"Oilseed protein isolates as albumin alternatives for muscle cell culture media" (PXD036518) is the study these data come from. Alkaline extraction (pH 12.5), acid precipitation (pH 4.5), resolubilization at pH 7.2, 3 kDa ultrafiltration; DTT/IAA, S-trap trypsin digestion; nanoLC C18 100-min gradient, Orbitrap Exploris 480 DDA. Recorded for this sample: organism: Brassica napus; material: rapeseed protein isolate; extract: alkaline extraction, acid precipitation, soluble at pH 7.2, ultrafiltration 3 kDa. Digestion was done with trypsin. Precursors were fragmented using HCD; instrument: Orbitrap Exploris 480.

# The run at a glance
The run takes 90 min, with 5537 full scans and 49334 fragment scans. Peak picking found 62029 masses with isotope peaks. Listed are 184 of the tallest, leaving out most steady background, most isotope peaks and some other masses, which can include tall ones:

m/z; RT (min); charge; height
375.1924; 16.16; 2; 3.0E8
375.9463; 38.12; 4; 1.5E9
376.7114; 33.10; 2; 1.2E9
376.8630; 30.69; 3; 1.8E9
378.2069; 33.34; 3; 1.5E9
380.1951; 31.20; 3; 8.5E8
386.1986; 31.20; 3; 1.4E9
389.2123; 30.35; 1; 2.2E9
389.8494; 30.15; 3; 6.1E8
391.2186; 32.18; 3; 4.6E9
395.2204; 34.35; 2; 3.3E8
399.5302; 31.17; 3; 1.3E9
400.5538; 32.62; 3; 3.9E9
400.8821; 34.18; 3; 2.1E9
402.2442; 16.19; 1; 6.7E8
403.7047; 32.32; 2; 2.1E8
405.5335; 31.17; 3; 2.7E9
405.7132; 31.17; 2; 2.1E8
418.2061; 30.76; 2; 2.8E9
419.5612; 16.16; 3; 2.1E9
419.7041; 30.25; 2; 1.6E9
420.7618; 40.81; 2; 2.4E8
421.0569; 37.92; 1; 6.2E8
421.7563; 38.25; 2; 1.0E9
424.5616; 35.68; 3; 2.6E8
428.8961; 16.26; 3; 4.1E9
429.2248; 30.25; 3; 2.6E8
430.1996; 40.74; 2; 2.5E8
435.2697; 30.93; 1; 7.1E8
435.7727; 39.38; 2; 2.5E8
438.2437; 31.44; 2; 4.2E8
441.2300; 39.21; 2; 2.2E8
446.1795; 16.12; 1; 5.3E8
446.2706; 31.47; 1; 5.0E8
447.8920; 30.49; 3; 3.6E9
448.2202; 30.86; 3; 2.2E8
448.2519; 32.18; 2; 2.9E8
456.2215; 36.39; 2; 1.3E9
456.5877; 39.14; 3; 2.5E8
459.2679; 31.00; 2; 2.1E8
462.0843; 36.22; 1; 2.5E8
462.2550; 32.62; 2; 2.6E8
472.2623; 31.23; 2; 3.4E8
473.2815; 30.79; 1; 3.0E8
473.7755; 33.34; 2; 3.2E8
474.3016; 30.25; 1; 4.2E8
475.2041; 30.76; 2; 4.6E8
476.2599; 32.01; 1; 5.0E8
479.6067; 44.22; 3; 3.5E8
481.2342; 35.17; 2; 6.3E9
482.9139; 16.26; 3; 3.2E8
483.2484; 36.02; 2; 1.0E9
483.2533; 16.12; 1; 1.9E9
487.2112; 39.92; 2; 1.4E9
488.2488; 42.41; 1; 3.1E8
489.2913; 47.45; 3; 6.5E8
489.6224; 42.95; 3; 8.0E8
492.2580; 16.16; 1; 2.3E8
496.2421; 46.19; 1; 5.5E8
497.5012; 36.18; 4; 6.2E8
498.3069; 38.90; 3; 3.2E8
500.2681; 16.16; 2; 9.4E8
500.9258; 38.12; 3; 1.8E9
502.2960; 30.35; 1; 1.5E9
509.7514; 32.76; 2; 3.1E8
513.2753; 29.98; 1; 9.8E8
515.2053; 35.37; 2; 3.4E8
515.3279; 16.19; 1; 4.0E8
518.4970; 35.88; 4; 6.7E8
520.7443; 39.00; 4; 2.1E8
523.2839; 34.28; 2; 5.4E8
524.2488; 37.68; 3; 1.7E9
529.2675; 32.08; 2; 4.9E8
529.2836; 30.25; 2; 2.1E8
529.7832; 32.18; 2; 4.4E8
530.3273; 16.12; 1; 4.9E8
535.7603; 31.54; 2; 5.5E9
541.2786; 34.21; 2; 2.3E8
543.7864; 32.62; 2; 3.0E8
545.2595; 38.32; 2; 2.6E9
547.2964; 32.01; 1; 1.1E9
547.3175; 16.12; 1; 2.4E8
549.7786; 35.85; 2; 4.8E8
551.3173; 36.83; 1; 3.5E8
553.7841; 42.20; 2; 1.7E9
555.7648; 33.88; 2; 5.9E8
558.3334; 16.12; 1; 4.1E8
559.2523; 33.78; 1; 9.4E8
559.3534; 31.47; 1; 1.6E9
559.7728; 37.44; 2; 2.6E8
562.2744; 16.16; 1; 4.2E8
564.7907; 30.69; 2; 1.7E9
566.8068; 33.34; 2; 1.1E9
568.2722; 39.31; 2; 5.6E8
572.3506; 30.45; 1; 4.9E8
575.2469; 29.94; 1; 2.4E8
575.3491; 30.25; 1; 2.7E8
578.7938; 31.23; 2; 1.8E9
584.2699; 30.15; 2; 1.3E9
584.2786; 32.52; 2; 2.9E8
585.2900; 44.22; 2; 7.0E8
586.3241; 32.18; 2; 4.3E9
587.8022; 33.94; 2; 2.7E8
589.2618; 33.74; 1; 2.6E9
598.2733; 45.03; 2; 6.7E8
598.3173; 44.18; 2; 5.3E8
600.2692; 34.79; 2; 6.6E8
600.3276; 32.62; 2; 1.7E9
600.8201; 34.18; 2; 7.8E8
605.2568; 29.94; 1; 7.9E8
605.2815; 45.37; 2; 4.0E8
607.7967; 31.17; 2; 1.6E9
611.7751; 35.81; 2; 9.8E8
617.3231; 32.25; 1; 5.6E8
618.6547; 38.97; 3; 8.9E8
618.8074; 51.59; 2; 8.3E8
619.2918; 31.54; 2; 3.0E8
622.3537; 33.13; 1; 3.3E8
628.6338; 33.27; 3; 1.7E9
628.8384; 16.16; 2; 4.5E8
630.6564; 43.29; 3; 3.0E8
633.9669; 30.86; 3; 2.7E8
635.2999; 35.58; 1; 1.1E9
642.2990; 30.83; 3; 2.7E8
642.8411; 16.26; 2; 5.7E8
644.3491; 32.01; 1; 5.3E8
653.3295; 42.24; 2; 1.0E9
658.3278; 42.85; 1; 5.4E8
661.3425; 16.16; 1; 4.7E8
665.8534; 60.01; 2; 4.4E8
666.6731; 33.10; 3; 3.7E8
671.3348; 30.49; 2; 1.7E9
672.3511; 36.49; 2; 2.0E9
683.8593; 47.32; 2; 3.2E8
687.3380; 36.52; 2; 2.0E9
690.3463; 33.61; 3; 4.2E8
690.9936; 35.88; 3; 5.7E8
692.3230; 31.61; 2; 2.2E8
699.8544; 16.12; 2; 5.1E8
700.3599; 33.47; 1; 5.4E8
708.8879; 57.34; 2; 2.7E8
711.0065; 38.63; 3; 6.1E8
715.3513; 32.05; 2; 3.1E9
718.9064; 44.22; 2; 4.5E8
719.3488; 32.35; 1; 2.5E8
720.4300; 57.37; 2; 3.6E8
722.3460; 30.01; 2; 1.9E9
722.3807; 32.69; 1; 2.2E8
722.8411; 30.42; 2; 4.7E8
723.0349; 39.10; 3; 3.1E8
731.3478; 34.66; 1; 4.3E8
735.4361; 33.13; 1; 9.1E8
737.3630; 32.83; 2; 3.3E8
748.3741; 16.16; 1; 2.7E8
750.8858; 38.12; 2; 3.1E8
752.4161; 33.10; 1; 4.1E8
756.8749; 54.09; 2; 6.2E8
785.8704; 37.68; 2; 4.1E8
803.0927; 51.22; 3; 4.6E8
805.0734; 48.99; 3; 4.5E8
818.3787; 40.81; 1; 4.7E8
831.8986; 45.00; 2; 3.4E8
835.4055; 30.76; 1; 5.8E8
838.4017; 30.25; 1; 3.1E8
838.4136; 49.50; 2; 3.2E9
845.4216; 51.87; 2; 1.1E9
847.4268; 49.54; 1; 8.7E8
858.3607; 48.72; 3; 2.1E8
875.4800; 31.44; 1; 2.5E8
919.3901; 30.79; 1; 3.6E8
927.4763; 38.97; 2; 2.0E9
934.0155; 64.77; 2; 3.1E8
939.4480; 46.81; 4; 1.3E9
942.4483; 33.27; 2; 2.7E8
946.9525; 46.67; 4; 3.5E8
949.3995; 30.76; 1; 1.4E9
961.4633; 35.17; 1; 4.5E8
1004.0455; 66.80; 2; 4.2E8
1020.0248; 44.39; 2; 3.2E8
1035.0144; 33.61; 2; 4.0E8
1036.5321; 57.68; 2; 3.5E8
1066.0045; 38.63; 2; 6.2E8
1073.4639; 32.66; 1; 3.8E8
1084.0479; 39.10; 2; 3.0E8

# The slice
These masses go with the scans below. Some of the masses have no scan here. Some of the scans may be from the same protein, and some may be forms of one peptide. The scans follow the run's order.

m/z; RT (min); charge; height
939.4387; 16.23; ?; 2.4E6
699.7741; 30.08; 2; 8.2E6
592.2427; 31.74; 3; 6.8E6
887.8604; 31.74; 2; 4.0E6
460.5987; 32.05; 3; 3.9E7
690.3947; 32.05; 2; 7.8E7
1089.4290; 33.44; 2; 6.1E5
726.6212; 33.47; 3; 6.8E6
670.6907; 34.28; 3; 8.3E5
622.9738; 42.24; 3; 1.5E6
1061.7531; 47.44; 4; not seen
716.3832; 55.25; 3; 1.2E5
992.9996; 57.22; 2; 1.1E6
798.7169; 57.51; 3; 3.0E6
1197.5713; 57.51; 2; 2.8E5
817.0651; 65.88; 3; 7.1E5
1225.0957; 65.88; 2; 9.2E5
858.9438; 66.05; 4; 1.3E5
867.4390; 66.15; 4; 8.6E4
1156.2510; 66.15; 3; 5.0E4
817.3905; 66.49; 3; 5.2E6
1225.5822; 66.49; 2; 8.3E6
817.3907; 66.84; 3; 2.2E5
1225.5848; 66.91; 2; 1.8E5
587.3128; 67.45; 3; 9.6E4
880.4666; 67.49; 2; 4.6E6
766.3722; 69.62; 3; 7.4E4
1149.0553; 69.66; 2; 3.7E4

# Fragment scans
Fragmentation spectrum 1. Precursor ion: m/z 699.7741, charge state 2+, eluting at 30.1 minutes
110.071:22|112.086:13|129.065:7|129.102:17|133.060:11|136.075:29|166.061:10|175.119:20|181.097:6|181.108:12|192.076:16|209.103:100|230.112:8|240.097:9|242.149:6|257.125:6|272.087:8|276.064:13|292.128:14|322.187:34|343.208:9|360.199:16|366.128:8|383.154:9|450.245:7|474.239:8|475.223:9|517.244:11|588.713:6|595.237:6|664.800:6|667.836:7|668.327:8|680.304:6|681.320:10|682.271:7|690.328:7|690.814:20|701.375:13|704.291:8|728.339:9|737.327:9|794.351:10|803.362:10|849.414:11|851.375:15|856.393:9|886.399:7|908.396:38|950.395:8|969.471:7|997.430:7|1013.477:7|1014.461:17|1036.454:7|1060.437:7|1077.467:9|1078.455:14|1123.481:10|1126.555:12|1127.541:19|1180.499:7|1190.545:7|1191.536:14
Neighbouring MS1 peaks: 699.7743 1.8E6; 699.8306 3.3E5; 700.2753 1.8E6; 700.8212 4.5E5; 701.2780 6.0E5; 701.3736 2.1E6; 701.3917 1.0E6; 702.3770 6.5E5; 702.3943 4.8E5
First choice: DC(cam)SQGGGGYGGGGGGR
Confidence: very high, 99%
Competing matches: nothing close
Peak annotations: 175.119 is y1, 517.244 is y7, 680.304 is y8, 737.327 is y9, 794.351 is y10, 851.375 is y11, 908.396 is y12, 1036.454 is y13, 1123.481 is y14, 276.064 is b2, 112.086 is imm(R-NH3), 136.075 is imm(Y)
Likely co-fragmented peptide: AHIQM(ox)VNDNGQR [z=2] - 209.103 is b2, 322.187 is b3, 360.199 is y3, 450.245 is b4, 474.239 is y4, 1077.467 is y9

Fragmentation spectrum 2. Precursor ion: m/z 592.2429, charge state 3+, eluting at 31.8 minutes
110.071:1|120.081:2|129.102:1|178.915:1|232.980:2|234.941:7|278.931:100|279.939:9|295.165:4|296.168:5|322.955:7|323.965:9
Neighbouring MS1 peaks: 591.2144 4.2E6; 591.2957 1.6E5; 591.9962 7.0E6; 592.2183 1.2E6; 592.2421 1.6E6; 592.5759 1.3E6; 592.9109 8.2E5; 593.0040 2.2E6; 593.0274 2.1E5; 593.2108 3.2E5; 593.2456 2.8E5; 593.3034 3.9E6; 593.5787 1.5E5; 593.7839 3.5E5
First choice: (ac)-SDEEHHFESSDAGASK
Confidence: low, 60%
Competing matches: nothing close
Peak annotations: 129.102 is y1-H2O, 110.071 is imm(H), 120.081 is imm(F)

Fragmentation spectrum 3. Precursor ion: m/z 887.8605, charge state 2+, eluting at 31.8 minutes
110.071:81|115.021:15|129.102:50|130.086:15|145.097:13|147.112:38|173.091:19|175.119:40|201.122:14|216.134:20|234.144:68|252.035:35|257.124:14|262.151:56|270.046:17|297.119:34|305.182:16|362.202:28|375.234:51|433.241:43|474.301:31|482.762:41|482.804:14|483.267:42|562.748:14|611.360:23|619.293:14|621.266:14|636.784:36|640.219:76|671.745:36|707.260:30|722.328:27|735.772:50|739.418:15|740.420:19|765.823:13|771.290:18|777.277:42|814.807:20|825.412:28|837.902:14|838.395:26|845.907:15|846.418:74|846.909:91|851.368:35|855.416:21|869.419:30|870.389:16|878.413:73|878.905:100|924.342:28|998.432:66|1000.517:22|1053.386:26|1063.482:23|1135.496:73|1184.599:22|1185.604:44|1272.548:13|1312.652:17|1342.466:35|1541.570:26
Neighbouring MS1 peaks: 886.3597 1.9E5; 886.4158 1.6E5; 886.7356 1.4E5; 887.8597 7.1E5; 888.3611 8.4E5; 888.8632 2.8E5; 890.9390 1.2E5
First choice: (ac)-SDEEHHFESSDAGASK
Confidence: very high, 99%
Competing matches: nothing close
Peak annotations: 147.112 is y1, 234.144 is y2, 305.182 is y3, 362.202 is y4, 433.241 is y5, 722.328 is y8, 851.368 is y9, 998.432 is y10, 1135.496 is y11, 1272.548 is y12, 636.784 is y12 2+, 765.823 is y14 2+, 640.219 is b5, 777.277 is b6, 924.342 is b7, 1053.386 is b8, 1342.466 is b11, 671.745 is b11 2+, 707.260 is b12 2+, 735.772 is b13 2+, 1541.570 is b14, 771.290 is b14 2+, 814.807 is b15 2+, 129.102 is y1-H2O, 130.086 is y1-NH3, 216.134 is y2-H2O, 110.071 is imm(H)

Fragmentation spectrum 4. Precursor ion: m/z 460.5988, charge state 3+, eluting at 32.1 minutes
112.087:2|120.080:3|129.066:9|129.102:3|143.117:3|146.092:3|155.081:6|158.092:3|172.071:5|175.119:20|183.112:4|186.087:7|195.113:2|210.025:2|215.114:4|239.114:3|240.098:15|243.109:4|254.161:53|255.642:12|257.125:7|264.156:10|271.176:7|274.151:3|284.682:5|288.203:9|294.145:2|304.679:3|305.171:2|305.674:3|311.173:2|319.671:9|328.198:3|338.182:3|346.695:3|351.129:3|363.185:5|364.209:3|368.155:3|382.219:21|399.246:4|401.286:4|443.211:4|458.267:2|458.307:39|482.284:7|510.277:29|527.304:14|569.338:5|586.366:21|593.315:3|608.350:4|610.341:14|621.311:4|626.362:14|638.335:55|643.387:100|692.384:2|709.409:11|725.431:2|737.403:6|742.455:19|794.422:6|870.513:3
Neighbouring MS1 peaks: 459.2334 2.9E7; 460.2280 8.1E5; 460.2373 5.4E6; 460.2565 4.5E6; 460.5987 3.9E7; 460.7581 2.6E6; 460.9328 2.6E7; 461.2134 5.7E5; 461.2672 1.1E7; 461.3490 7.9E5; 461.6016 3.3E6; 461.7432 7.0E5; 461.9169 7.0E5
First choice: RPQQQVGQGIIR
Confidence: very high, 99%
Competing matches: nothing close
Peak annotations: 175.119 is y1, 288.203 is y2, 401.286 is y3, 458.307 is y4, 586.366 is y5, 643.387 is y6, 742.455 is y7, 870.513 is y8, 254.161 is b2, 382.219 is b3, 510.277 is b4, 255.642 is b4 2+, 638.335 is b5, 319.671 is b5 2+, 737.403 is b6, 794.422 is b7, 158.092 is y1-NH3, 271.176 is y2-NH3, 569.338 is y5-NH3, 626.362 is y6-NH3, 725.431 is y7-NH3, 364.209 is b3-H2O, 621.311 is b5-NH3, 482.284 is a4, 610.341 is a5, 709.409 is a6, 186.087 is internal GQ, 243.109 is internal GQG, 257.125 is internal QQ, 112.087 is imm(R-NH3)

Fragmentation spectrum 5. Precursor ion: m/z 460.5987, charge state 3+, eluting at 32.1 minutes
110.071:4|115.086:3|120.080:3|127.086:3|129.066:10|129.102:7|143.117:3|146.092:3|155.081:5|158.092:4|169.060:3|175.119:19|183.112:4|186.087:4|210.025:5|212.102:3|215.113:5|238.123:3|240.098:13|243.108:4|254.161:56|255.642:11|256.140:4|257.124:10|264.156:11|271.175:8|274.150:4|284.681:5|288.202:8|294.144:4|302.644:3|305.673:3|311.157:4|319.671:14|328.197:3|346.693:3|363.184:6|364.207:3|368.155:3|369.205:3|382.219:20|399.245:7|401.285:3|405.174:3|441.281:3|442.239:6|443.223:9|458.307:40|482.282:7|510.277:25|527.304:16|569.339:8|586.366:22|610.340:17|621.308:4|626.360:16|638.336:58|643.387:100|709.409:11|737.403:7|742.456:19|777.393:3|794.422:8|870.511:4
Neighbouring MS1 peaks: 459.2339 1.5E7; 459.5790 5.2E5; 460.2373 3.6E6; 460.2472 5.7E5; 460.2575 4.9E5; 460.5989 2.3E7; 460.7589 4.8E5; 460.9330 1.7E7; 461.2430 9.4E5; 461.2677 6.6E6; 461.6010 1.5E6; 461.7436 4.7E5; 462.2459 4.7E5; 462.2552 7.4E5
The same precursor as scan 4 and at about the same time. The peaks in common include scan 4's y1, y2, y3, y4, y5, y6, y7 and y8.
First choice: RPQQQVGQGIIR
Confidence: very high, 99%
Competing matches: nothing close
Peak annotations: 175.119 is y1, 288.202 is y2, 401.285 is y3, 458.307 is y4, 586.366 is y5, 643.387 is y6, 742.456 is y7, 870.511 is y8, 254.161 is b2, 382.219 is b3, 510.277 is b4, 255.642 is b4 2+, 638.336 is b5, 319.671 is b5 2+, 737.403 is b6, 369.205 is b6 2+, 794.422 is b7, 158.092 is y1-NH3, 271.175 is y2-NH3, 441.281 is y4-NH3, 569.339 is y5-NH3, 626.360 is y6-NH3, 364.207 is b3-H2O, 621.308 is b5-NH3, 311.157 is b5-NH3 2+, 777.393 is b7-NH3, 482.282 is a4, 610.340 is a5, 709.409 is a6, 186.087 is internal GQ, 243.108 is internal GQG, 257.124 is internal QQ

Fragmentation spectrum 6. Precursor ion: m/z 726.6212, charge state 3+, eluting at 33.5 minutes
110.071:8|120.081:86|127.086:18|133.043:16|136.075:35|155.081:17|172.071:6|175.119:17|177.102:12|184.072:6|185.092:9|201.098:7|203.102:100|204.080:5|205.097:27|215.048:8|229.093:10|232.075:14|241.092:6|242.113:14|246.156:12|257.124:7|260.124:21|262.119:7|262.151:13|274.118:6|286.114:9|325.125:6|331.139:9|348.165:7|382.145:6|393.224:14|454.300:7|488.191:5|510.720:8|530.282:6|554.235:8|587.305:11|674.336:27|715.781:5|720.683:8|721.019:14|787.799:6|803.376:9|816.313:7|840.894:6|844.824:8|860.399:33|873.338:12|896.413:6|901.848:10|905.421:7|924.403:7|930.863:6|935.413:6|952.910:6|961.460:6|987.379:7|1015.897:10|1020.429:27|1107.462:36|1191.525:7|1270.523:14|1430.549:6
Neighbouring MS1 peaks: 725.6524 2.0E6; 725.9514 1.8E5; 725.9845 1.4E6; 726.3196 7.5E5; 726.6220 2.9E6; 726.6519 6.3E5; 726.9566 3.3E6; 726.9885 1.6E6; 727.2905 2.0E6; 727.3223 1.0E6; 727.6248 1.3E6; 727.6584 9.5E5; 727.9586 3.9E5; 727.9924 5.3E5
First choice: FGGGGGGGGGSC(cam)YSC(cam)GESGHFAR
Confidence: very high, 99%
Competing matches: nothing close
Peak annotations: 175.119 is y1, 246.156 is y2, 393.224 is y3, 530.282 is y4, 587.305 is y5, 674.336 is y6, 803.376 is y7, 860.399 is y8, 1020.429 is y9, 510.720 is y9 2+, 1107.462 is y10, 554.235 is y10 2+, 1270.523 is y11, 1430.549 is y12, 715.781 is y12 2+, 787.799 is y14 2+, 816.313 is y15 2+, 844.824 is y16 2+, 873.338 is y17 2+, 901.848 is y18 2+, 987.379 is y21 2+, 1015.897 is y22 2+, 205.097 is b2, 262.119 is b3, 177.102 is a2, 172.071 is internal GGG, 229.093 is internal GGGG, 110.071 is imm(H), 120.081 is imm(F), 133.043 is imm(C(cam)), 136.075 is imm(Y)

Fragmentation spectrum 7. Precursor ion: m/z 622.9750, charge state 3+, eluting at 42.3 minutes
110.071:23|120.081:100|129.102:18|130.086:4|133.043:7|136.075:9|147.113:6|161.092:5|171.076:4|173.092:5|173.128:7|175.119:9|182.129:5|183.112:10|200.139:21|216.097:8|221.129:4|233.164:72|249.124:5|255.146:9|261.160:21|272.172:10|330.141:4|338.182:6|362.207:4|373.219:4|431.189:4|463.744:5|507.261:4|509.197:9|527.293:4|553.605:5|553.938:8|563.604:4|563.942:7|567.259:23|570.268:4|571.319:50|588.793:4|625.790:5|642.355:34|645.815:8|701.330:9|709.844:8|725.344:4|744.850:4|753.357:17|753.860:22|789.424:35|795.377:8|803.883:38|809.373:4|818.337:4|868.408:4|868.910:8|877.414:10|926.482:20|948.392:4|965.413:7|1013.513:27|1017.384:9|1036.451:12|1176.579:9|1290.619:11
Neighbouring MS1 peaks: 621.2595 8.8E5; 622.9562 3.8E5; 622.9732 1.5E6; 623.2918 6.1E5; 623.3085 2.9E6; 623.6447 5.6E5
First choice: LFTSQNYSHFAPTTPR
Confidence: very high, 99%
Competing matches: nothing close
Peak annotations: 175.119 is y1, 272.172 is y2, 373.219 is y3, 571.319 is y5, 642.355 is y6, 789.424 is y7, 926.482 is y8, 463.744 is y8 2+, 1013.513 is y9, 507.261 is y9 2+, 1176.579 is y10, 588.793 is y10 2+, 1290.619 is y11, 645.815 is y11 2+, 709.844 is y12 2+, 753.357 is y13 2+, 803.883 is y14 2+, 877.414 is y15 2+, 261.160 is b2, 362.207 is b3, 255.146 is y2-NH3, 701.330 is y12-NH3 2+, 744.850 is y13-NH3 2+, 795.377 is y14-NH3 2+, 868.408 is y15-H2O 2+, 868.910 is y15-NH3 2+, 233.164 is a2, 216.097 is internal SQ, 221.129 is internal FT-CO, 249.124 is internal FT, 330.141 is internal SQN, 431.189 is internal TSQN, 110.071 is imm(H), 120.081 is imm(F), 136.075 is imm(Y), 753.860 is y13 2+ iso1

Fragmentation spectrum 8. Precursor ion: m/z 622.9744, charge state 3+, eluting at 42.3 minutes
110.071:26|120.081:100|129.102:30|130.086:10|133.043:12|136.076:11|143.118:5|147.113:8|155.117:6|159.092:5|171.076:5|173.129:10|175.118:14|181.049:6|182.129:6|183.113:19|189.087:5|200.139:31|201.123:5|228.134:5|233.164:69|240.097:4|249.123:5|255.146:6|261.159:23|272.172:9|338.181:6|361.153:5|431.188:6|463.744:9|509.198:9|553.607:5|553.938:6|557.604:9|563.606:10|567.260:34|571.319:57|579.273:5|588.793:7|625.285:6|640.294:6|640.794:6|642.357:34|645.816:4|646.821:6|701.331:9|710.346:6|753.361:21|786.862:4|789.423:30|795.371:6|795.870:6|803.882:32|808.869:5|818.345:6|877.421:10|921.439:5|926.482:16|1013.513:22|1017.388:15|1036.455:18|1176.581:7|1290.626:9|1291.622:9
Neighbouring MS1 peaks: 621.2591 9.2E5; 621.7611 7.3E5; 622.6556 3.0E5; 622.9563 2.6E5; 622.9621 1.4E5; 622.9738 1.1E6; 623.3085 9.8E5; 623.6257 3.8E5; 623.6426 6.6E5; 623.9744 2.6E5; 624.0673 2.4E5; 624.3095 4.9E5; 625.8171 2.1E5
The same precursor as scan 7 and at about the same time. The peaks in common include that scan's y9, y10, y10 2+, y11, y11 2+, y13 2+, y14 2+ and y15 2+.
First choice: LFTSQNYSHFAPTTPR
Confidence: very high, 99%
Competing matches: nothing close
Peak annotations: 175.118 is y1, 272.172 is y2, 571.319 is y5, 642.357 is y6, 789.423 is y7, 926.482 is y8, 463.744 is y8 2+, 1013.513 is y9, 1176.581 is y10, 588.793 is y10 2+, 1290.626 is y11, 645.816 is y11 2+, 753.361 is y13 2+, 803.882 is y14 2+, 877.421 is y15 2+, 261.159 is b2, 255.146 is y2-NH3, 701.331 is y12-NH3 2+, 795.371 is y14-NH3 2+, 640.294 is b11-NH3 2+, 233.164 is a2, 171.076 is internal TS-H2O, 189.087 is internal TS, 249.123 is internal FT, 431.188 is internal TSQN, 110.071 is imm(H), 120.081 is imm(F), 136.076 is imm(Y), 640.794 is b11-NH3 2+ iso1, 795.870 is y14-NH3 2+ iso1, 1291.622 is y11 iso1

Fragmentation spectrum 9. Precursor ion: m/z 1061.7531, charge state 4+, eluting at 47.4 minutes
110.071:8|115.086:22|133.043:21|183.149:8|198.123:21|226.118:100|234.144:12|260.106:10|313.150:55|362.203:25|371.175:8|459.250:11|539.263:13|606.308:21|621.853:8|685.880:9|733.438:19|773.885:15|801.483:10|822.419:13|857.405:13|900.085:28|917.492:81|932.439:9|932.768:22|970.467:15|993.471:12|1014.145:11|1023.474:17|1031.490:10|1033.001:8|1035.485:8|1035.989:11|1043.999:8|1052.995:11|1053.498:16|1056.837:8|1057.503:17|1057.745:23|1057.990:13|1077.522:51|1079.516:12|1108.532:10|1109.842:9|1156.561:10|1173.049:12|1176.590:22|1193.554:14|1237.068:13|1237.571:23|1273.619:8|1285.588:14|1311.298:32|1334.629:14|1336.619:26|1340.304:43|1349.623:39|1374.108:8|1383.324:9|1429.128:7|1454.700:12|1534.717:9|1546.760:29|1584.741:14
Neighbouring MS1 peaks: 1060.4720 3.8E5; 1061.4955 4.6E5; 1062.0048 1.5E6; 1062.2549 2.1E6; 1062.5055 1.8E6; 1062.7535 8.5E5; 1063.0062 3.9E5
First choice: unassigned

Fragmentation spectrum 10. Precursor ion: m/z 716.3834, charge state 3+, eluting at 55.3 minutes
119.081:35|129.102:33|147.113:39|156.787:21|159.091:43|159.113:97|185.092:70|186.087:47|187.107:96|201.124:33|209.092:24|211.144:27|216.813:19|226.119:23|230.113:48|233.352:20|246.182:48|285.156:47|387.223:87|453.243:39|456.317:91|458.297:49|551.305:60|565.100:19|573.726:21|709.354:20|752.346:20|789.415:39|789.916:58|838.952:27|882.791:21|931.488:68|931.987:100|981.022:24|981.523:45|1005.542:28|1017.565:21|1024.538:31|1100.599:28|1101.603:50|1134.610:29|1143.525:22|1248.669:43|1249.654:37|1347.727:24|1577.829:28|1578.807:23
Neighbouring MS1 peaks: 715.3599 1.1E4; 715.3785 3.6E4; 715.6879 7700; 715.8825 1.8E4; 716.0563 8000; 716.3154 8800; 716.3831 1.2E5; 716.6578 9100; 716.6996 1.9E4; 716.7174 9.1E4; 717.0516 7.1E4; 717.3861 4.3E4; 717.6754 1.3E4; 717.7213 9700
First choice: VSVGQVTEVDKDTFWPIVK
Confidence: very high, 99%
Competing matches: nothing close
Peak annotations: 147.113 is y1, 246.182 is y2, 456.317 is y4, 1005.542 is y8, 1248.669 is y10, 1347.727 is y11, 1577.829 is y13, 789.415 is y13 2+, 838.952 is y14 2+, 931.488 is y16 2+, 981.022 is y17 2+, 1024.538 is y18 2+, 187.107 is b2, 129.102 is y1-H2O, 453.243 is b5-H2O, 159.113 is a2, 285.156 is internal VGQ, 159.091 is imm(W), 789.916 is y13 2+ iso1, 931.987 is y16 2+ iso1, 981.523 is y17 2+ iso1

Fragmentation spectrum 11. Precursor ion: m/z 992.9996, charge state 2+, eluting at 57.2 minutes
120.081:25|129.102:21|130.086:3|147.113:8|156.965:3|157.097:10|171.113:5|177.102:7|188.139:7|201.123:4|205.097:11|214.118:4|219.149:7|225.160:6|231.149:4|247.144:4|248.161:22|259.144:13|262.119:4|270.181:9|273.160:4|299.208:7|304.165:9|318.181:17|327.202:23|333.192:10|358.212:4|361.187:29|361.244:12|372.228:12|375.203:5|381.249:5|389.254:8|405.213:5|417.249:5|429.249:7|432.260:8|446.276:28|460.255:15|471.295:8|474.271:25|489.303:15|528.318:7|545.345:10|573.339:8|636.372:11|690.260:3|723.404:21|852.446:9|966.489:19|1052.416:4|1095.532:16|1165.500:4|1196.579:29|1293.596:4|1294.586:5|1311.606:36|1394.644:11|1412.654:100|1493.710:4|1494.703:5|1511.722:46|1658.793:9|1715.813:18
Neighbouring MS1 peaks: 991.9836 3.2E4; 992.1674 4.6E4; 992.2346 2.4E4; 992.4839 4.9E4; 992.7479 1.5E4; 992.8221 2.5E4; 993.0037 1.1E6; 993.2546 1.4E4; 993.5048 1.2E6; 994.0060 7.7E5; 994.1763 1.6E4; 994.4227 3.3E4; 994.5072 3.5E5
First choice: GVIGFVTDTENESFQITK
Confidence: very high, 99%
Competing matches: nothing close
Peak annotations: 147.113 is y1, 248.161 is y2, 361.244 is y3, 489.303 is y4, 636.372 is y5, 723.404 is y6, 852.446 is y7, 966.489 is y8, 1095.532 is y9, 1196.579 is y10, 1311.606 is y11, 1412.654 is y12, 1511.722 is y13, 1658.793 is y14, 1715.813 is y15, 157.097 is b2, 270.181 is b3, 327.202 is b4, 474.271 is b5, 573.339 is b6, 130.086 is y1-NH3, 471.295 is y4-H2O, 1293.596 is y11-H2O, 1294.586 is y11-NH3, 1394.644 is y12-H2O, 1493.710 is y13-H2O, 1494.703 is y13-NH3, 129.102 is a2, 299.208 is a4, 446.276 is a5, 545.345 is a6, 171.113 is internal IG, 177.102 is internal GF-CO, 201.123 is internal VT, 205.097 is internal GF, 219.149 is internal FV-CO, 247.144 is internal FV, 304.165 is internal GFV, 318.181 is internal IGF, 405.213 is internal GFVT, 417.249 is internal VIGF, 120.081 is imm(F)

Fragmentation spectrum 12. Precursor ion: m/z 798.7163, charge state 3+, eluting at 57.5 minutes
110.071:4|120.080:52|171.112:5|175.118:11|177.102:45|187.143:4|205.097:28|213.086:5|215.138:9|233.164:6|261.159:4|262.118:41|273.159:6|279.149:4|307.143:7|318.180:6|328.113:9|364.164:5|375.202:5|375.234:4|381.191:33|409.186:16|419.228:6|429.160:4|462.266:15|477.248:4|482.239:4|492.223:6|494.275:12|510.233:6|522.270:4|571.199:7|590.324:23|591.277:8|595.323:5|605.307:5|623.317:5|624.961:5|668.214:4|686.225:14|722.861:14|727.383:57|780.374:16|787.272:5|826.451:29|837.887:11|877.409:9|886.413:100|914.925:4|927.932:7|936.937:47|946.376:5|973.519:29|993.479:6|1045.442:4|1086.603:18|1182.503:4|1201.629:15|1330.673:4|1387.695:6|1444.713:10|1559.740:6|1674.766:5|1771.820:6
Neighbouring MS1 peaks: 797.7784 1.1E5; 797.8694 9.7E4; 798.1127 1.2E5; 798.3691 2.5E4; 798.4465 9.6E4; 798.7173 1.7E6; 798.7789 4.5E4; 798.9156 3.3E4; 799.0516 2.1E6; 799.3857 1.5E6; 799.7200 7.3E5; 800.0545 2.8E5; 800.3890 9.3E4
First choice: GFGFITPDDGGEDLFVHQSSIR
Confidence: very high, 99%
Competing matches: nothing close
Peak annotations: 175.118 is y1, 375.234 is y3, 462.266 is y4, 590.324 is y5, 727.383 is y6, 826.451 is y7, 973.519 is y8, 1086.603 is y9, 1201.629 is y10, 1330.673 is y11, 1387.695 is y12, 1444.713 is y13, 722.861 is y13 2+, 1559.740 is y14, 780.374 is y14 2+, 1674.766 is y15, 837.887 is y15 2+, 1771.820 is y16, 886.413 is y16 2+, 936.937 is y17 2+, 993.479 is y18 2+, 205.097 is b2, 262.118 is b3, 409.186 is b4, 522.270 is b5, 623.317 is b6, 877.409 is y16-H2O 2+, 927.932 is y17-H2O 2+, 605.307 is b6-H2O, 177.102 is a2, 381.191 is a4, 494.275 is a5, 595.323 is a6, 187.143 is internal IT-CO, 213.086 is internal PD, 215.138 is internal IT, 233.164 is internal FI-CO, 261.159 is internal FI, 318.180 is internal GFI, 328.113 is internal PDD, 419.228 is internal GFIT, 429.160 is internal TPDD, 571.199 is internal PDDGGE, 110.071 is imm(H), 120.080 is imm(F)

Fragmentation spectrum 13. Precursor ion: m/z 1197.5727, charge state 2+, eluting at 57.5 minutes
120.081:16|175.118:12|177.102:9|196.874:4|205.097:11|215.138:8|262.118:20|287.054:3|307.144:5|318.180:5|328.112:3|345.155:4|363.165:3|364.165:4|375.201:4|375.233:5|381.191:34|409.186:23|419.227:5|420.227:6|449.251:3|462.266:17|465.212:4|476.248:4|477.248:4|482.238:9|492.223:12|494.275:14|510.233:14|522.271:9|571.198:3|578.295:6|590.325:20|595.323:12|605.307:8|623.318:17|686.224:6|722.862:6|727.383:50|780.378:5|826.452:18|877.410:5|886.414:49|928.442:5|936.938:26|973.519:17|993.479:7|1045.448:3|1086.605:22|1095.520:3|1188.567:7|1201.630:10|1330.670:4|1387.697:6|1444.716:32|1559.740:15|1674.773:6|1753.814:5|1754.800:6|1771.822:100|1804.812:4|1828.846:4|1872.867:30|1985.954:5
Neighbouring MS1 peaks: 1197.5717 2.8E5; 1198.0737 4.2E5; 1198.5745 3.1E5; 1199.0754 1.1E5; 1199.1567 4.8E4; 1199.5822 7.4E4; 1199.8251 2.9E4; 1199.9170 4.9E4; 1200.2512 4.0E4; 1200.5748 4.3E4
Same neutral mass as scan 12, at another charge and at about the same time. The peaks in common include scan 12's y13 2+, y14, y14 2+, y15, y16, y16 2+, y17 2+ and y18 2+.
First choice: GFGFITPDDGGEDLFVHQSSIR
Confidence: very high, 99%
Competing matches: nothing close
Peak annotations: 175.118 is y1, 375.233 is y3, 462.266 is y4, 590.325 is y5, 727.383 is y6, 826.452 is y7, 973.519 is y8, 1086.605 is y9, 1201.630 is y10, 1330.670 is y11, 1387.697 is y12, 1444.716 is y13, 722.862 is y13 2+, 1559.740 is y14, 780.378 is y14 2+, 1674.773 is y15, 1771.822 is y16, 886.414 is y16 2+, 1872.867 is y17, 936.938 is y17 2+, 1985.954 is y18, 993.479 is y18 2+, 1095.520 is y20 2+, 205.097 is b2, 262.118 is b3, 409.186 is b4, 522.271 is b5, 623.318 is b6, 1804.812 is b17, 1753.814 is y16-H2O, 1754.800 is y16-NH3, 877.410 is y16-H2O 2+, 605.307 is b6-H2O, 177.102 is a2, 381.191 is a4, 494.275 is a5, 595.323 is a6, 1188.567 is precursor-H2O 2+, 215.138 is internal IT, 318.180 is internal GFI, 328.112 is internal PDD, 419.227 is internal GFIT, 571.198 is internal PDDGGE, 120.081 is imm(F)

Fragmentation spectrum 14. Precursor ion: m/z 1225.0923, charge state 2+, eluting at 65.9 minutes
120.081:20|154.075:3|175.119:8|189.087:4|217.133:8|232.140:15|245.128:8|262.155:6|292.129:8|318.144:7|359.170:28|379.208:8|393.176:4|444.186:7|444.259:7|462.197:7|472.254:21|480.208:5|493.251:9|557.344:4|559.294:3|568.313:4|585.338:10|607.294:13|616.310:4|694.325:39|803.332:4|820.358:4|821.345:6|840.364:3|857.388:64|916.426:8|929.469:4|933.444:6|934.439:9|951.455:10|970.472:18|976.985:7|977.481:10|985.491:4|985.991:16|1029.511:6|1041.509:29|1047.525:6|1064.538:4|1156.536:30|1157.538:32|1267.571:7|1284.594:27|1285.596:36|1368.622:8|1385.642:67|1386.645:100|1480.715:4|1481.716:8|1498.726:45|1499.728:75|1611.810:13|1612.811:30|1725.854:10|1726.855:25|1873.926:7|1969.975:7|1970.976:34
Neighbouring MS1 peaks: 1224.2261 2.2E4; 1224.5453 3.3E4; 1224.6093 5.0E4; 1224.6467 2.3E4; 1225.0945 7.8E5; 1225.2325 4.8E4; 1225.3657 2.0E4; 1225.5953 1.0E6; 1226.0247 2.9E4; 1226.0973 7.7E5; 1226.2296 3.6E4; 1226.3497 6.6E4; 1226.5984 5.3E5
First choice: STFGSPFNLLTQDAIYSNNFGR
Confidence: very high, 99%
Competing matches: nothing close
Peak annotations: 175.119 is y1, 232.140 is y2, 379.208 is y3, 493.251 is y4, 607.294 is y5, 694.325 is y6, 857.388 is y7, 970.472 is y8, 1041.509 is y9, 1156.536 is y10, 1284.594 is y11, 1385.642 is y12, 1498.726 is y13, 1611.810 is y14, 1725.854 is y15, 1969.975 is y17, 985.491 is y17 2+, 189.087 is b2, 393.176 is b4, 480.208 is b5, 951.455 is b9, 1064.538 is b10, 840.364 is y7-NH3, 1267.571 is y11-NH3, 1368.622 is y12-NH3, 1480.715 is y13-H2O, 976.985 is y17-NH3 2+, 318.144 is b3-H2O, 462.197 is b5-H2O, 820.358 is b8-H2O, 821.345 is b8-NH3, 933.444 is b9-H2O, 217.133 is internal PF-CO, 245.128 is internal PF, 292.129 is internal FGS, 359.170 is internal PFN, 472.254 is internal PFNL, 585.338 is internal PFNLL, 120.081 is imm(F), 977.481 is y17-NH3 2+ iso1, 1157.538 is y10 iso1, 1285.596 is y11 iso1, 1386.645 is y12 iso1, 1499.728 is y13 iso1

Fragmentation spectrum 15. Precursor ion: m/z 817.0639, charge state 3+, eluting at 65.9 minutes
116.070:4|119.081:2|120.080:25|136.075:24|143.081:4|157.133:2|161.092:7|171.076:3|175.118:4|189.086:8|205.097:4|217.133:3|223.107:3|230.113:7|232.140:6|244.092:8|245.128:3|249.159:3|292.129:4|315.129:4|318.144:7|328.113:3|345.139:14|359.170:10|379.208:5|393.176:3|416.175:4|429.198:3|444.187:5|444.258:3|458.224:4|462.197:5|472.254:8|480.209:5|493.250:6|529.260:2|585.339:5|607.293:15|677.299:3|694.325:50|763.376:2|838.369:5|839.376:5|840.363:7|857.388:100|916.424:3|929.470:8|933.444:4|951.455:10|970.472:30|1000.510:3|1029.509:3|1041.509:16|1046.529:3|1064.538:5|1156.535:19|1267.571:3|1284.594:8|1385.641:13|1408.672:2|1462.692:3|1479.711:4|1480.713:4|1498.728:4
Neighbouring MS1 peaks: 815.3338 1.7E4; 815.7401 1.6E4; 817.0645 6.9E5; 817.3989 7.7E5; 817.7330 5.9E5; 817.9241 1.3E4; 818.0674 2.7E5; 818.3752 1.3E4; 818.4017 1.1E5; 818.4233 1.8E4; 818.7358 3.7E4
Same neutral mass as scan 14, in a different charge state and at about the same time. Shared peaks include scan 14's y6, y7, y8, y9, y10, y11, y12 and y13.
First choice: STFGSPFNLLTQDAIYSNNFGR
Confidence: very high, 99%
Competing matches: nothing close
Peak annotations: 175.118 is y1, 232.140 is y2, 379.208 is y3, 493.250 is y4, 607.293 is y5, 694.325 is y6, 857.388 is y7, 429.198 is y7 2+, 970.472 is y8, 1041.509 is y9, 1156.535 is y10, 1284.594 is y11, 1385.641 is y12, 1498.728 is y13, 189.086 is b2, 393.176 is b4, 480.209 is b5, 838.369 is b8, 951.455 is b9, 1064.538 is b10, 1408.672 is b13, 1479.711 is b14, 677.299 is y6-NH3, 839.376 is y7-H2O, 840.363 is y7-NH3, 1267.571 is y11-NH3, 1480.713 is y13-H2O, 171.076 is b2-H2O, 318.144 is b3-H2O, 462.197 is b5-H2O, 933.444 is b9-H2O, 1046.529 is b10-H2O, 1462.692 is b14-NH3, 161.092 is a2, 205.097 is internal FG, 217.133 is internal PF-CO, 230.113 is internal TQ, 244.092 is internal QD, 245.128 is internal PF, 292.129 is internal FGS, 315.129 is internal QDA, 345.139 is internal TQD, 359.170 is internal PFN, 416.175 is internal TQDA, 458.224 is internal LTQD, 472.254 is internal PFNL, 585.339 is internal PFNLL, 120.080 is imm(F), 136.075 is imm(Y)

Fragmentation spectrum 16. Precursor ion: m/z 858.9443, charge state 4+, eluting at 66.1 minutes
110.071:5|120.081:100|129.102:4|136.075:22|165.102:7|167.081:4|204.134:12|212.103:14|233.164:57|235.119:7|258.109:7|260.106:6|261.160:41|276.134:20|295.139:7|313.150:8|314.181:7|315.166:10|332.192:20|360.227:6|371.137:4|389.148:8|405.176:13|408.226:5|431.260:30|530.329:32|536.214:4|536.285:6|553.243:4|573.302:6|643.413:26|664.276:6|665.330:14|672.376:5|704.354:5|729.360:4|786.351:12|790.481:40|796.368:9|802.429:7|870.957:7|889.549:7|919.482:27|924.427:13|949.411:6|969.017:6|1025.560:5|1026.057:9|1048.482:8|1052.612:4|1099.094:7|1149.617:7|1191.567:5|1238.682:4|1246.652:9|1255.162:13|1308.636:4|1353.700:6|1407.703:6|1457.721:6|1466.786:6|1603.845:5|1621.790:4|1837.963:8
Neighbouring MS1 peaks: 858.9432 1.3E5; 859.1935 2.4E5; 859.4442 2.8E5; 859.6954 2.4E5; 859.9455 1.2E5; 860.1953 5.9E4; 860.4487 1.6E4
First choice: FLFQEMQPNTFLVPHHLDADYVFLVVQGK
Confidence: very high, 99%
Competing matches: nothing close
Peak annotations: 204.134 is y2, 332.192 is y3, 431.260 is y4, 530.329 is y5, 643.413 is y6, 790.481 is y7, 889.549 is y8, 1052.612 is y9, 1238.682 is y11, 1353.700 is y12, 1466.786 is y13, 1603.845 is y14, 802.429 is y14 2+, 870.957 is y15 2+, 1837.963 is y16, 919.482 is y16 2+, 969.017 is y17 2+, 1025.560 is y18 2+, 1099.094 is y19 2+, 1149.617 is y20 2+, 1255.162 is y22 2+, 261.160 is b2, 408.226 is b3, 536.285 is b4, 665.330 is b5, 796.368 is b6, 924.427 is b7, 129.102 is y1-H2O, 314.181 is y3-H2O, 315.166 is y3-NH3, 1246.652 is y22-NH3 2+, 233.164 is a2, 212.103 is internal PN, 235.119 is internal PH, 258.109 is internal QE, 260.106 is internal MQ, 276.134 is internal FQ, 295.139 is internal PNT-H2O, 313.150 is internal PNT, 360.227 is internal FLV, 371.137 is internal QEM-H2O, 389.148 is internal QEM, 405.176 is internal FQE, 536.214 is internal FQEM, 573.302 is internal PNTFL, 110.071 is imm(H), 120.081 is imm(F), 136.075 is imm(Y), 1026.057 is y18 2+ iso1

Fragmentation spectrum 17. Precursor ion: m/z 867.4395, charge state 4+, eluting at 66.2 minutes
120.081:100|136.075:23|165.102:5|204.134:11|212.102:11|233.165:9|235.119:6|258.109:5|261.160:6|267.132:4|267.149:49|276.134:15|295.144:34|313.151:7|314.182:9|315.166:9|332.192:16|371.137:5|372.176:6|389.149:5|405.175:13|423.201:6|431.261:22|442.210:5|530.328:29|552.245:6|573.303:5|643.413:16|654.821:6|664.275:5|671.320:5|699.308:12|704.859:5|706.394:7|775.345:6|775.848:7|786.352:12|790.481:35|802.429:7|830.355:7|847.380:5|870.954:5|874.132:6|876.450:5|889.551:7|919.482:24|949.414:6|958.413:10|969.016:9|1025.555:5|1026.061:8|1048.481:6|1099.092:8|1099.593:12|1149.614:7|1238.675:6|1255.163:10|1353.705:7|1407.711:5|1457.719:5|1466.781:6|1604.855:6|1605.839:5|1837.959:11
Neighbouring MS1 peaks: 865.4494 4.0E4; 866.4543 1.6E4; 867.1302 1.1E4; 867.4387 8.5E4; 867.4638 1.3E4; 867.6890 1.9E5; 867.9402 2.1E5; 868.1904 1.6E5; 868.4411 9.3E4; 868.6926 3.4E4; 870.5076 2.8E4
First choice: FFFQEMQPNTFLVPHHLDADYVFLVVQGK
Confidence: very high, 99%
Competing matches: nothing close
Peak annotations: 204.134 is y2, 332.192 is y3, 431.261 is y4, 530.328 is y5, 643.413 is y6, 790.481 is y7, 889.551 is y8, 1238.675 is y11, 1353.705 is y12, 1466.781 is y13, 802.429 is y14 2+, 870.954 is y15 2+, 1837.959 is y16, 919.482 is y16 2+, 969.016 is y17 2+, 1025.555 is y18 2+, 1099.092 is y19 2+, 1149.614 is y20 2+, 1255.163 is y22 2+, 295.144 is b2, 442.210 is b3, 699.308 is b5, 830.355 is b6, 958.413 is b7, 314.182 is y3-H2O, 315.166 is y3-NH3, 267.149 is a2, 671.320 is a5, 212.102 is internal PN, 233.165 is internal FL-CO, 235.119 is internal PH, 258.109 is internal QE, 261.160 is internal FL, 276.134 is internal FQ, 313.151 is internal PNT, 371.137 is internal QEM-H2O, 372.176 is internal PHH, 389.149 is internal QEM, 405.175 is internal FQE, 423.201 is internal FFQ, 552.245 is internal FFQE, 573.303 is internal PNTFL, 120.081 is imm(F), 136.075 is imm(Y), 1026.061 is y18 2+ iso1, 1099.593 is y19 2+ iso1

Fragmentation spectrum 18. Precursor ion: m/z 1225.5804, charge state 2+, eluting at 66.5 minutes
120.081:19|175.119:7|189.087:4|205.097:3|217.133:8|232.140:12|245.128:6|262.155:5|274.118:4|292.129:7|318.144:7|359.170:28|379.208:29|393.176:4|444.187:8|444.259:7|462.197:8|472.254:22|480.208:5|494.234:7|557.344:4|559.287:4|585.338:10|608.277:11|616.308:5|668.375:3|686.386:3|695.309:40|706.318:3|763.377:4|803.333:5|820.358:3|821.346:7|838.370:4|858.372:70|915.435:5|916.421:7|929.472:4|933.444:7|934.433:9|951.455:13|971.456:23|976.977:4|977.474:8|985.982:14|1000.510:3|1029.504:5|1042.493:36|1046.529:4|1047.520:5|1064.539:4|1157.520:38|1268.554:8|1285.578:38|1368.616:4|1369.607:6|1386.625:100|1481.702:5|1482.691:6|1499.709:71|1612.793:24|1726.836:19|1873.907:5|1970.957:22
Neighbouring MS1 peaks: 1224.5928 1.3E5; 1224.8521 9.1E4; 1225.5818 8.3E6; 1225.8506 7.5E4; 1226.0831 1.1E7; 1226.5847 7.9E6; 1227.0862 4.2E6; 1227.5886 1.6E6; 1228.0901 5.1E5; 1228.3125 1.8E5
First choice: STFGSPFNLLTQDAIYSNDFGR
Confidence: very high, 99%
Competing matches: nothing close
Peak annotations: 175.119 is y1, 232.140 is y2, 379.208 is y3, 494.234 is y4, 608.277 is y5, 695.309 is y6, 858.372 is y7, 971.456 is y8, 1042.493 is y9, 1157.520 is y10, 1285.578 is y11, 1386.625 is y12, 1499.709 is y13, 1612.793 is y14, 1726.836 is y15, 1873.907 is y16, 1970.957 is y17, 985.982 is y17 2+, 1029.504 is y18 2+, 189.087 is b2, 393.176 is b4, 480.208 is b5, 838.370 is b8, 951.455 is b9, 1064.539 is b10, 1268.554 is y11-NH3, 1368.616 is y12-H2O, 1369.607 is y12-NH3, 1481.702 is y13-H2O, 1482.691 is y13-NH3, 976.977 is y17-H2O 2+, 977.474 is y17-NH3 2+, 318.144 is b3-H2O, 462.197 is b5-H2O, 706.318 is b7-H2O, 820.358 is b8-H2O, 821.346 is b8-NH3, 933.444 is b9-H2O, 934.433 is b9-NH3, 1046.529 is b10-H2O, 1047.520 is b10-NH3, 205.097 is internal FG, 217.133 is internal PF-CO, 245.128 is internal PF, 274.118 is internal FGS-H2O, 292.129 is internal FGS, 359.170 is internal PFN, 472.254 is internal PFNL, 585.338 is internal PFNLL, 686.386 is internal PFNLLT, 120.081 is imm(F)

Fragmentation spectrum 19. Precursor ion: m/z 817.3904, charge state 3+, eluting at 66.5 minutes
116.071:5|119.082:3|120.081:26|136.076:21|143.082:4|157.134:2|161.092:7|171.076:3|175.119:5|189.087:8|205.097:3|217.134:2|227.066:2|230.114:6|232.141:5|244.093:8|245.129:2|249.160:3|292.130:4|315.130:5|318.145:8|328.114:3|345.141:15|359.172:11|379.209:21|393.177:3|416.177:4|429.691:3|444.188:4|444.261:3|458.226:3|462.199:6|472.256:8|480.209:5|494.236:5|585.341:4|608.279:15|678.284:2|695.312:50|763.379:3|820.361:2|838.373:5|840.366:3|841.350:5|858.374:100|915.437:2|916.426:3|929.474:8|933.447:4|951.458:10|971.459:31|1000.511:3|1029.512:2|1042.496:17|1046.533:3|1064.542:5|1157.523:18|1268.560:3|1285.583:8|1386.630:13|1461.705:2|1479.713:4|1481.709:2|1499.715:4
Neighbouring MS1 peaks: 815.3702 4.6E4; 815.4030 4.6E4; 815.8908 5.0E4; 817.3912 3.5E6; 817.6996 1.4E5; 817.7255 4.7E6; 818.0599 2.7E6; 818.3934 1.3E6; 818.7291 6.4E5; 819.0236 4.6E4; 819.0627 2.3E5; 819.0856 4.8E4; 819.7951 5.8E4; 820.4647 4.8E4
The same neutral mass as scan 18, in a different charge state and at about the same time. Shared peaks include that scan's y6, y7, y8, y9, y10, y11, y12 and y13.
First choice: STFGSPFNLLTQDAIYSNDFGR
Confidence: very high, 99%
Competing matches: nothing close
Peak annotations: 175.119 is y1, 232.141 is y2, 379.209 is y3, 494.236 is y4, 608.279 is y5, 695.312 is y6, 858.374 is y7, 429.691 is y7 2+, 971.459 is y8, 1042.496 is y9, 1157.523 is y10, 1285.583 is y11, 1386.630 is y12, 1499.715 is y13, 189.087 is b2, 393.177 is b4, 480.209 is b5, 838.373 is b8, 951.458 is b9, 1064.542 is b10, 1479.713 is b14, 678.284 is y6-NH3, 840.366 is y7-H2O, 841.350 is y7-NH3, 1268.560 is y11-NH3, 1481.709 is y13-H2O, 171.076 is b2-H2O, 318.145 is b3-H2O, 462.199 is b5-H2O, 820.361 is b8-H2O, 933.447 is b9-H2O, 1046.533 is b10-H2O, 1461.705 is b14-H2O, 161.092 is a2, 205.097 is internal FG, 217.134 is internal PF-CO, 230.114 is internal TQ, 244.093 is internal QD, 245.129 is internal PF, 292.130 is internal FGS, 315.130 is internal QDA, 345.141 is internal TQD, 359.172 is internal PFN, 416.177 is internal TQDA, 458.226 is internal LTQD, 472.256 is internal PFNL, 585.341 is internal PFNLL, 120.081 is imm(F), 136.076 is imm(Y)

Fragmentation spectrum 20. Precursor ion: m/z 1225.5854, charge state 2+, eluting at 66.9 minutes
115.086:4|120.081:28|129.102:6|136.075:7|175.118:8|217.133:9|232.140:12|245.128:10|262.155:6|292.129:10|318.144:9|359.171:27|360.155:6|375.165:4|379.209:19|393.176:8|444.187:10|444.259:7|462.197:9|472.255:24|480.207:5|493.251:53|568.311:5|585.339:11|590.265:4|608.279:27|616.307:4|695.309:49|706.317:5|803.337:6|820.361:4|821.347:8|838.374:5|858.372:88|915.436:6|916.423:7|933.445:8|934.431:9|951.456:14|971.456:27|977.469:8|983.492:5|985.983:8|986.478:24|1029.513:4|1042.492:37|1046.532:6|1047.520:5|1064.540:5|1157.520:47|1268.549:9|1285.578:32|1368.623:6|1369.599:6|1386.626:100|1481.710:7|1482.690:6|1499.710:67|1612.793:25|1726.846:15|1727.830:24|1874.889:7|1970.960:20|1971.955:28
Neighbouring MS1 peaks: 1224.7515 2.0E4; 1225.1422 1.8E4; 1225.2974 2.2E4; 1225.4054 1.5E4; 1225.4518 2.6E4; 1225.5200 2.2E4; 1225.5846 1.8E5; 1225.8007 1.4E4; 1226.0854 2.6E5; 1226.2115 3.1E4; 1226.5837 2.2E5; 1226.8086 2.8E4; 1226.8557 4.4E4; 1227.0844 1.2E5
The same neutral mass as scan 19, at another charge and at about the same time. Recurring here: that scan's y6, y7, y8, y9, y10, y11, y12 and y13.
First choice: STFGSPFNLLTQDAIYSNDFGR
Confidence: very high, 98%
Competing matches: nothing close
Peak annotations: 175.118 is y1, 232.140 is y2, 379.209 is y3, 608.279 is y5, 695.309 is y6, 858.372 is y7, 971.456 is y8, 1042.492 is y9, 1157.520 is y10, 1285.578 is y11, 1386.626 is y12, 1499.710 is y13, 1612.793 is y14, 1726.846 is y15, 1970.960 is y17, 985.983 is y17 2+, 393.176 is b4, 480.207 is b5, 838.374 is b8, 951.456 is b9, 1064.540 is b10, 590.265 is y5-H2O, 1268.549 is y11-NH3, 1368.623 is y12-H2O, 1369.599 is y12-NH3, 1481.710 is y13-H2O, 1482.690 is y13-NH3, 977.469 is y17-NH3 2+, 318.144 is b3-H2O, 375.165 is b4-H2O, 462.197 is b5-H2O, 706.317 is b7-H2O, 820.361 is b8-H2O, 821.347 is b8-NH3, 933.445 is b9-H2O, 934.431 is b9-NH3, 1046.532 is b10-H2O, 1047.520 is b10-NH3, 217.133 is internal PF-CO, 245.128 is internal PF, 292.129 is internal FGS, 359.171 is internal PFN, 472.255 is internal PFNL, 585.339 is internal PFNLL, 120.081 is imm(F), 136.075 is imm(Y), 1971.955 is y17 iso1

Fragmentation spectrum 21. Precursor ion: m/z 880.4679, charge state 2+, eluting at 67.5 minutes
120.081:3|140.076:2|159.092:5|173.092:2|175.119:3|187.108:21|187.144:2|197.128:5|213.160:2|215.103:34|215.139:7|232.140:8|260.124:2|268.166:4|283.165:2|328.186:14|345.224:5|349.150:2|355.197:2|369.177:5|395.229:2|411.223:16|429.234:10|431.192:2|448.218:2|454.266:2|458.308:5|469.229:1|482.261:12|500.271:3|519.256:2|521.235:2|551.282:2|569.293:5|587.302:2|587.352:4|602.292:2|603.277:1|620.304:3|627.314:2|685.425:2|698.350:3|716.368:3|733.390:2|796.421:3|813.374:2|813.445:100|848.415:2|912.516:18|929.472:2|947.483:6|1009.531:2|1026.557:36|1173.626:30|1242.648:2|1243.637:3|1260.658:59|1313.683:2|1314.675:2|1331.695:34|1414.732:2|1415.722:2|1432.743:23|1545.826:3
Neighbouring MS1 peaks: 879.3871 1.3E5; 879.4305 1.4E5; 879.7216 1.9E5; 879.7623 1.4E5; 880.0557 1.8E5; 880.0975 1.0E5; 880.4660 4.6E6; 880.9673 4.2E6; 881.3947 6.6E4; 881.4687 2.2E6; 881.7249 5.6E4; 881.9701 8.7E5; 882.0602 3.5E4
First choice: DVLTASFNVPEELLGR
Confidence: very high, 99%
Competing matches: nothing close
Peak annotations: 175.119 is y1, 232.140 is y2, 345.224 is y3, 458.308 is y4, 587.352 is y5, 813.445 is y7, 912.516 is y8, 1026.557 is y9, 1173.626 is y10, 1260.658 is y11, 1331.695 is y12, 1432.743 is y13, 1545.826 is y14, 215.103 is b2, 328.186 is b3, 429.234 is b4, 500.271 is b5, 587.302 is b6, 848.415 is b8, 947.483 is b9, 796.421 is y7-NH3, 1009.531 is y9-NH3, 1242.648 is y11-H2O, 1243.637 is y11-NH3, 1313.683 is y12-H2O, 1314.675 is y12-NH3, 1414.732 is y13-H2O, 411.223 is b4-H2O, 482.261 is b5-H2O, 569.293 is b6-H2O, 716.368 is b7-H2O, 929.472 is b9-H2O, 187.108 is a2, 173.092 is internal TA, 187.144 is internal LT-CO, 197.128 is internal VP, 213.160 is internal VL, 215.139 is internal LT, 260.124 is internal TAS, 349.150 is internal SFN, 448.218 is internal SFNV, 469.229 is internal PEEL, 120.081 is imm(F)

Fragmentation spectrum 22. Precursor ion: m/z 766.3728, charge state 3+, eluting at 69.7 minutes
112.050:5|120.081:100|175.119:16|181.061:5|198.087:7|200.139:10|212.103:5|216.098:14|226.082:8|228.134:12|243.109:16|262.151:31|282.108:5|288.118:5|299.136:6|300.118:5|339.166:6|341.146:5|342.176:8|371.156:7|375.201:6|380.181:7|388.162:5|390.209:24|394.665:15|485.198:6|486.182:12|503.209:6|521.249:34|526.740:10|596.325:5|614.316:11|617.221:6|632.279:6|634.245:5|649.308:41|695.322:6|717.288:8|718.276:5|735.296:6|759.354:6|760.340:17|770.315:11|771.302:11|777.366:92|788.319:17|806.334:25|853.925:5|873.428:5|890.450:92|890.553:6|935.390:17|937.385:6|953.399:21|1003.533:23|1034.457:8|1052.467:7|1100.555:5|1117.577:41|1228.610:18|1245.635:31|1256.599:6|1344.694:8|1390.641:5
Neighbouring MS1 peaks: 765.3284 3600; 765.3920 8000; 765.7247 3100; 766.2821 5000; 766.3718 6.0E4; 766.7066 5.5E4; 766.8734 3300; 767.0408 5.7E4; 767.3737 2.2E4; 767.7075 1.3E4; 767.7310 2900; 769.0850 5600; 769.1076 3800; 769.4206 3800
First choice: QSTADMTAFVQNLLQQMQSR
Confidence: very high, 99%
Competing matches: nothing close
Peak annotations: 175.119 is y1, 262.151 is y2, 390.209 is y3, 521.249 is y4, 649.308 is y5, 777.366 is y6, 890.450 is y7, 1003.533 is y8, 1117.577 is y9, 1245.635 is y10, 1344.694 is y11, 216.098 is b2, 503.209 is b5, 634.245 is b6, 735.296 is b7, 806.334 is b8, 953.399 is b9, 1052.467 is b10, 632.279 is y5-NH3, 759.354 is y6-H2O, 760.340 is y6-NH3, 380.181 is y6-H2O 2+, 873.428 is y7-NH3, 1100.555 is y9-NH3, 1228.610 is y10-NH3, 614.316 is y10-H2O 2+, 198.087 is b2-H2O, 299.136 is b3-H2O, 300.118 is b3-NH3, 371.156 is b4-NH3, 485.198 is b5-H2O, 486.182 is b5-NH3, 617.221 is b6-NH3, 717.288 is b7-H2O, 718.276 is b7-NH3, 788.319 is b8-H2O, 935.390 is b9-H2O, 1034.457 is b10-H2O, 200.139 is internal VQ-CO, 228.134 is internal VQ, 243.109 is internal QN, 288.118 is internal TAD, 342.176 is internal VQN, 375.201 is internal FVQ, 388.162 is internal QQM, 120.081 is imm(F)

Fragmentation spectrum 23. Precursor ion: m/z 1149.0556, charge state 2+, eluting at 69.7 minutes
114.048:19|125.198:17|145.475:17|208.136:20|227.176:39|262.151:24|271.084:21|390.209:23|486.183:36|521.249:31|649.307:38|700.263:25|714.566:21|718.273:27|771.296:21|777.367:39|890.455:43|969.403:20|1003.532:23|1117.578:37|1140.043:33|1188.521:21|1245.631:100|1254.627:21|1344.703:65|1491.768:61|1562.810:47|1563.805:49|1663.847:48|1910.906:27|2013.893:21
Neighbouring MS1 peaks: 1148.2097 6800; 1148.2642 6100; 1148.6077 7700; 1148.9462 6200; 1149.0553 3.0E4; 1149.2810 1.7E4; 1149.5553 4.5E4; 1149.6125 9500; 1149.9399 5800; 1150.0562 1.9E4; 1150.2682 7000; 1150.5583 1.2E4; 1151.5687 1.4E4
The same neutral mass as scan 22, in a different charge state and at about the same time. Shared peaks include scan 22's y4, y5, y6, y7, y8, y9, y10 and y11.
First choice: QSTADMTAFVQNLLQQMQSR
Confidence: very high, 99%
Competing matches: nothing close
Peak annotations: 262.151 is y2, 390.209 is y3, 521.249 is y4, 649.307 is y5, 777.367 is y6, 890.455 is y7, 1003.532 is y8, 1117.578 is y9, 1245.631 is y10, 1344.703 is y11, 1491.768 is y12, 1562.810 is y13, 1663.847 is y14, 486.183 is b5-NH3, 718.273 is b7-NH3, 1140.043 is precursor-H2O 2+, 227.176 is internal LL, 1563.805 is y13 iso1

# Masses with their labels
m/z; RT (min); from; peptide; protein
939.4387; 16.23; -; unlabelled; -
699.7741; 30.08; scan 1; DC(cam)SQGGGGYGGGGGGR; hypothetical protein (A0A817ASZ5)
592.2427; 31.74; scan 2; (ac)-SDEEHHFESSDAGASK (uncertain); Translation initiation factor 5A C-terminal domain-containing protein (A0ABQ8C356), if the peptide is right
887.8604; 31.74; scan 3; (ac)-SDEEHHFESSDAGASK; Translation initiation factor 5A C-terminal domain-containing protein (A0ABQ8C356)
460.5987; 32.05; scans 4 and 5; RPQQQVGQGIIR; a variant or close relative of hypothetical protein (A0A078H9R3)
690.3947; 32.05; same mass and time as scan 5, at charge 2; RPQQQVGQGIIR; a variant or close relative of hypothetical protein (A0A078H9R3)
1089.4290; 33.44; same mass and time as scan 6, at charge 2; FGGGGGGGGGSC(cam)YSC(cam)GESGHFAR; hypothetical protein (A0A817ASZ5)
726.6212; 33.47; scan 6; FGGGGGGGGGSC(cam)YSC(cam)GESGHFAR; hypothetical protein (A0A817ASZ5)
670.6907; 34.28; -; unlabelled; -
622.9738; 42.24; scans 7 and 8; LFTSQNYSHFAPTTPR; a variant or close relative of hypothetical protein (A0A078H9R3)
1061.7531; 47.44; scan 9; unlabelled; -
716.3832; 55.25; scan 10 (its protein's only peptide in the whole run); VSVGQVTEVDKDTFWPIVK; TRXF (rests on one peptide)
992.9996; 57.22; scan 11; GVIGFVTDTENESFQITK; a variant or close relative of hypothetical protein (A0A078H9R3)
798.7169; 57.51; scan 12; GFGFITPDDGGEDLFVHQSSIR; hypothetical protein (A0A817ASZ5)
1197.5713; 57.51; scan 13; GFGFITPDDGGEDLFVHQSSIR; hypothetical protein (A0A817ASZ5)
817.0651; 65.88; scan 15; STFGSPFNLLTQDAIYSNNFGR; a variant or close relative of hypothetical protein (A0A078H9R3)
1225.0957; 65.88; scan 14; STFGSPFNLLTQDAIYSNNFGR; a variant or close relative of hypothetical protein (A0A078H9R3)
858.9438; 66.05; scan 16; FLFQEMQPNTFLVPHHLDADYVFLVVQGK; a variant or close relative of hypothetical protein (A0A078H9R3)
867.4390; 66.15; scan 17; FFFQEMQPNTFLVPHHLDADYVFLVVQGK; a variant or close relative of hypothetical protein (A0A078H9R3)
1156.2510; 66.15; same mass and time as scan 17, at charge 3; FFFQEMQPNTFLVPHHLDADYVFLVVQGK; a variant or close relative of hypothetical protein (A0A078H9R3)
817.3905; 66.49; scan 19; STFGSPFNLLTQDAIYSNDFGR; a variant or close relative of hypothetical protein (A0A078H9R3)
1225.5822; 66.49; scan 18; STFGSPFNLLTQDAIYSNDFGR; a variant or close relative of hypothetical protein (A0A078H9R3)
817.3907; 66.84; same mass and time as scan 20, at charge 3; STFGSPFNLLTQDAIYSNDFGR; a variant or close relative of hypothetical protein (A0A078H9R3)
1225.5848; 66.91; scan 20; STFGSPFNLLTQDAIYSNDFGR; a variant or close relative of hypothetical protein (A0A078H9R3)
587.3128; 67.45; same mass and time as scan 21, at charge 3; DVLTASFNVPEELLGR; a variant or close relative of hypothetical protein (A0A078H9R3)
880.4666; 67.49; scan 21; DVLTASFNVPEELLGR; a variant or close relative of hypothetical protein (A0A078H9R3)
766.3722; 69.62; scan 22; QSTADMTAFVQNLLQQMQSR; BnaA01g18340D protein (A0A078GBZ3)
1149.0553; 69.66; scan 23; QSTADMTAFVQNLLQQMQSR; BnaA01g18340D protein (A0A078GBZ3)

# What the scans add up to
- Scans 1, 6, 12 and 13: 3 peptides of hypothetical protein (DARMORV10_A04P15850.1, A0A817ASZ5). These scans cover residues 25-46 and 160-198 of its 205 residues.
- Scans 4, 5, 7, 8, 11, 14, 15, 16, 17, 18, 19, 20 and 21: 8 peptides of hypothetical protein (BnaA01g24560D, A0A078H9R3) or of its close relatives.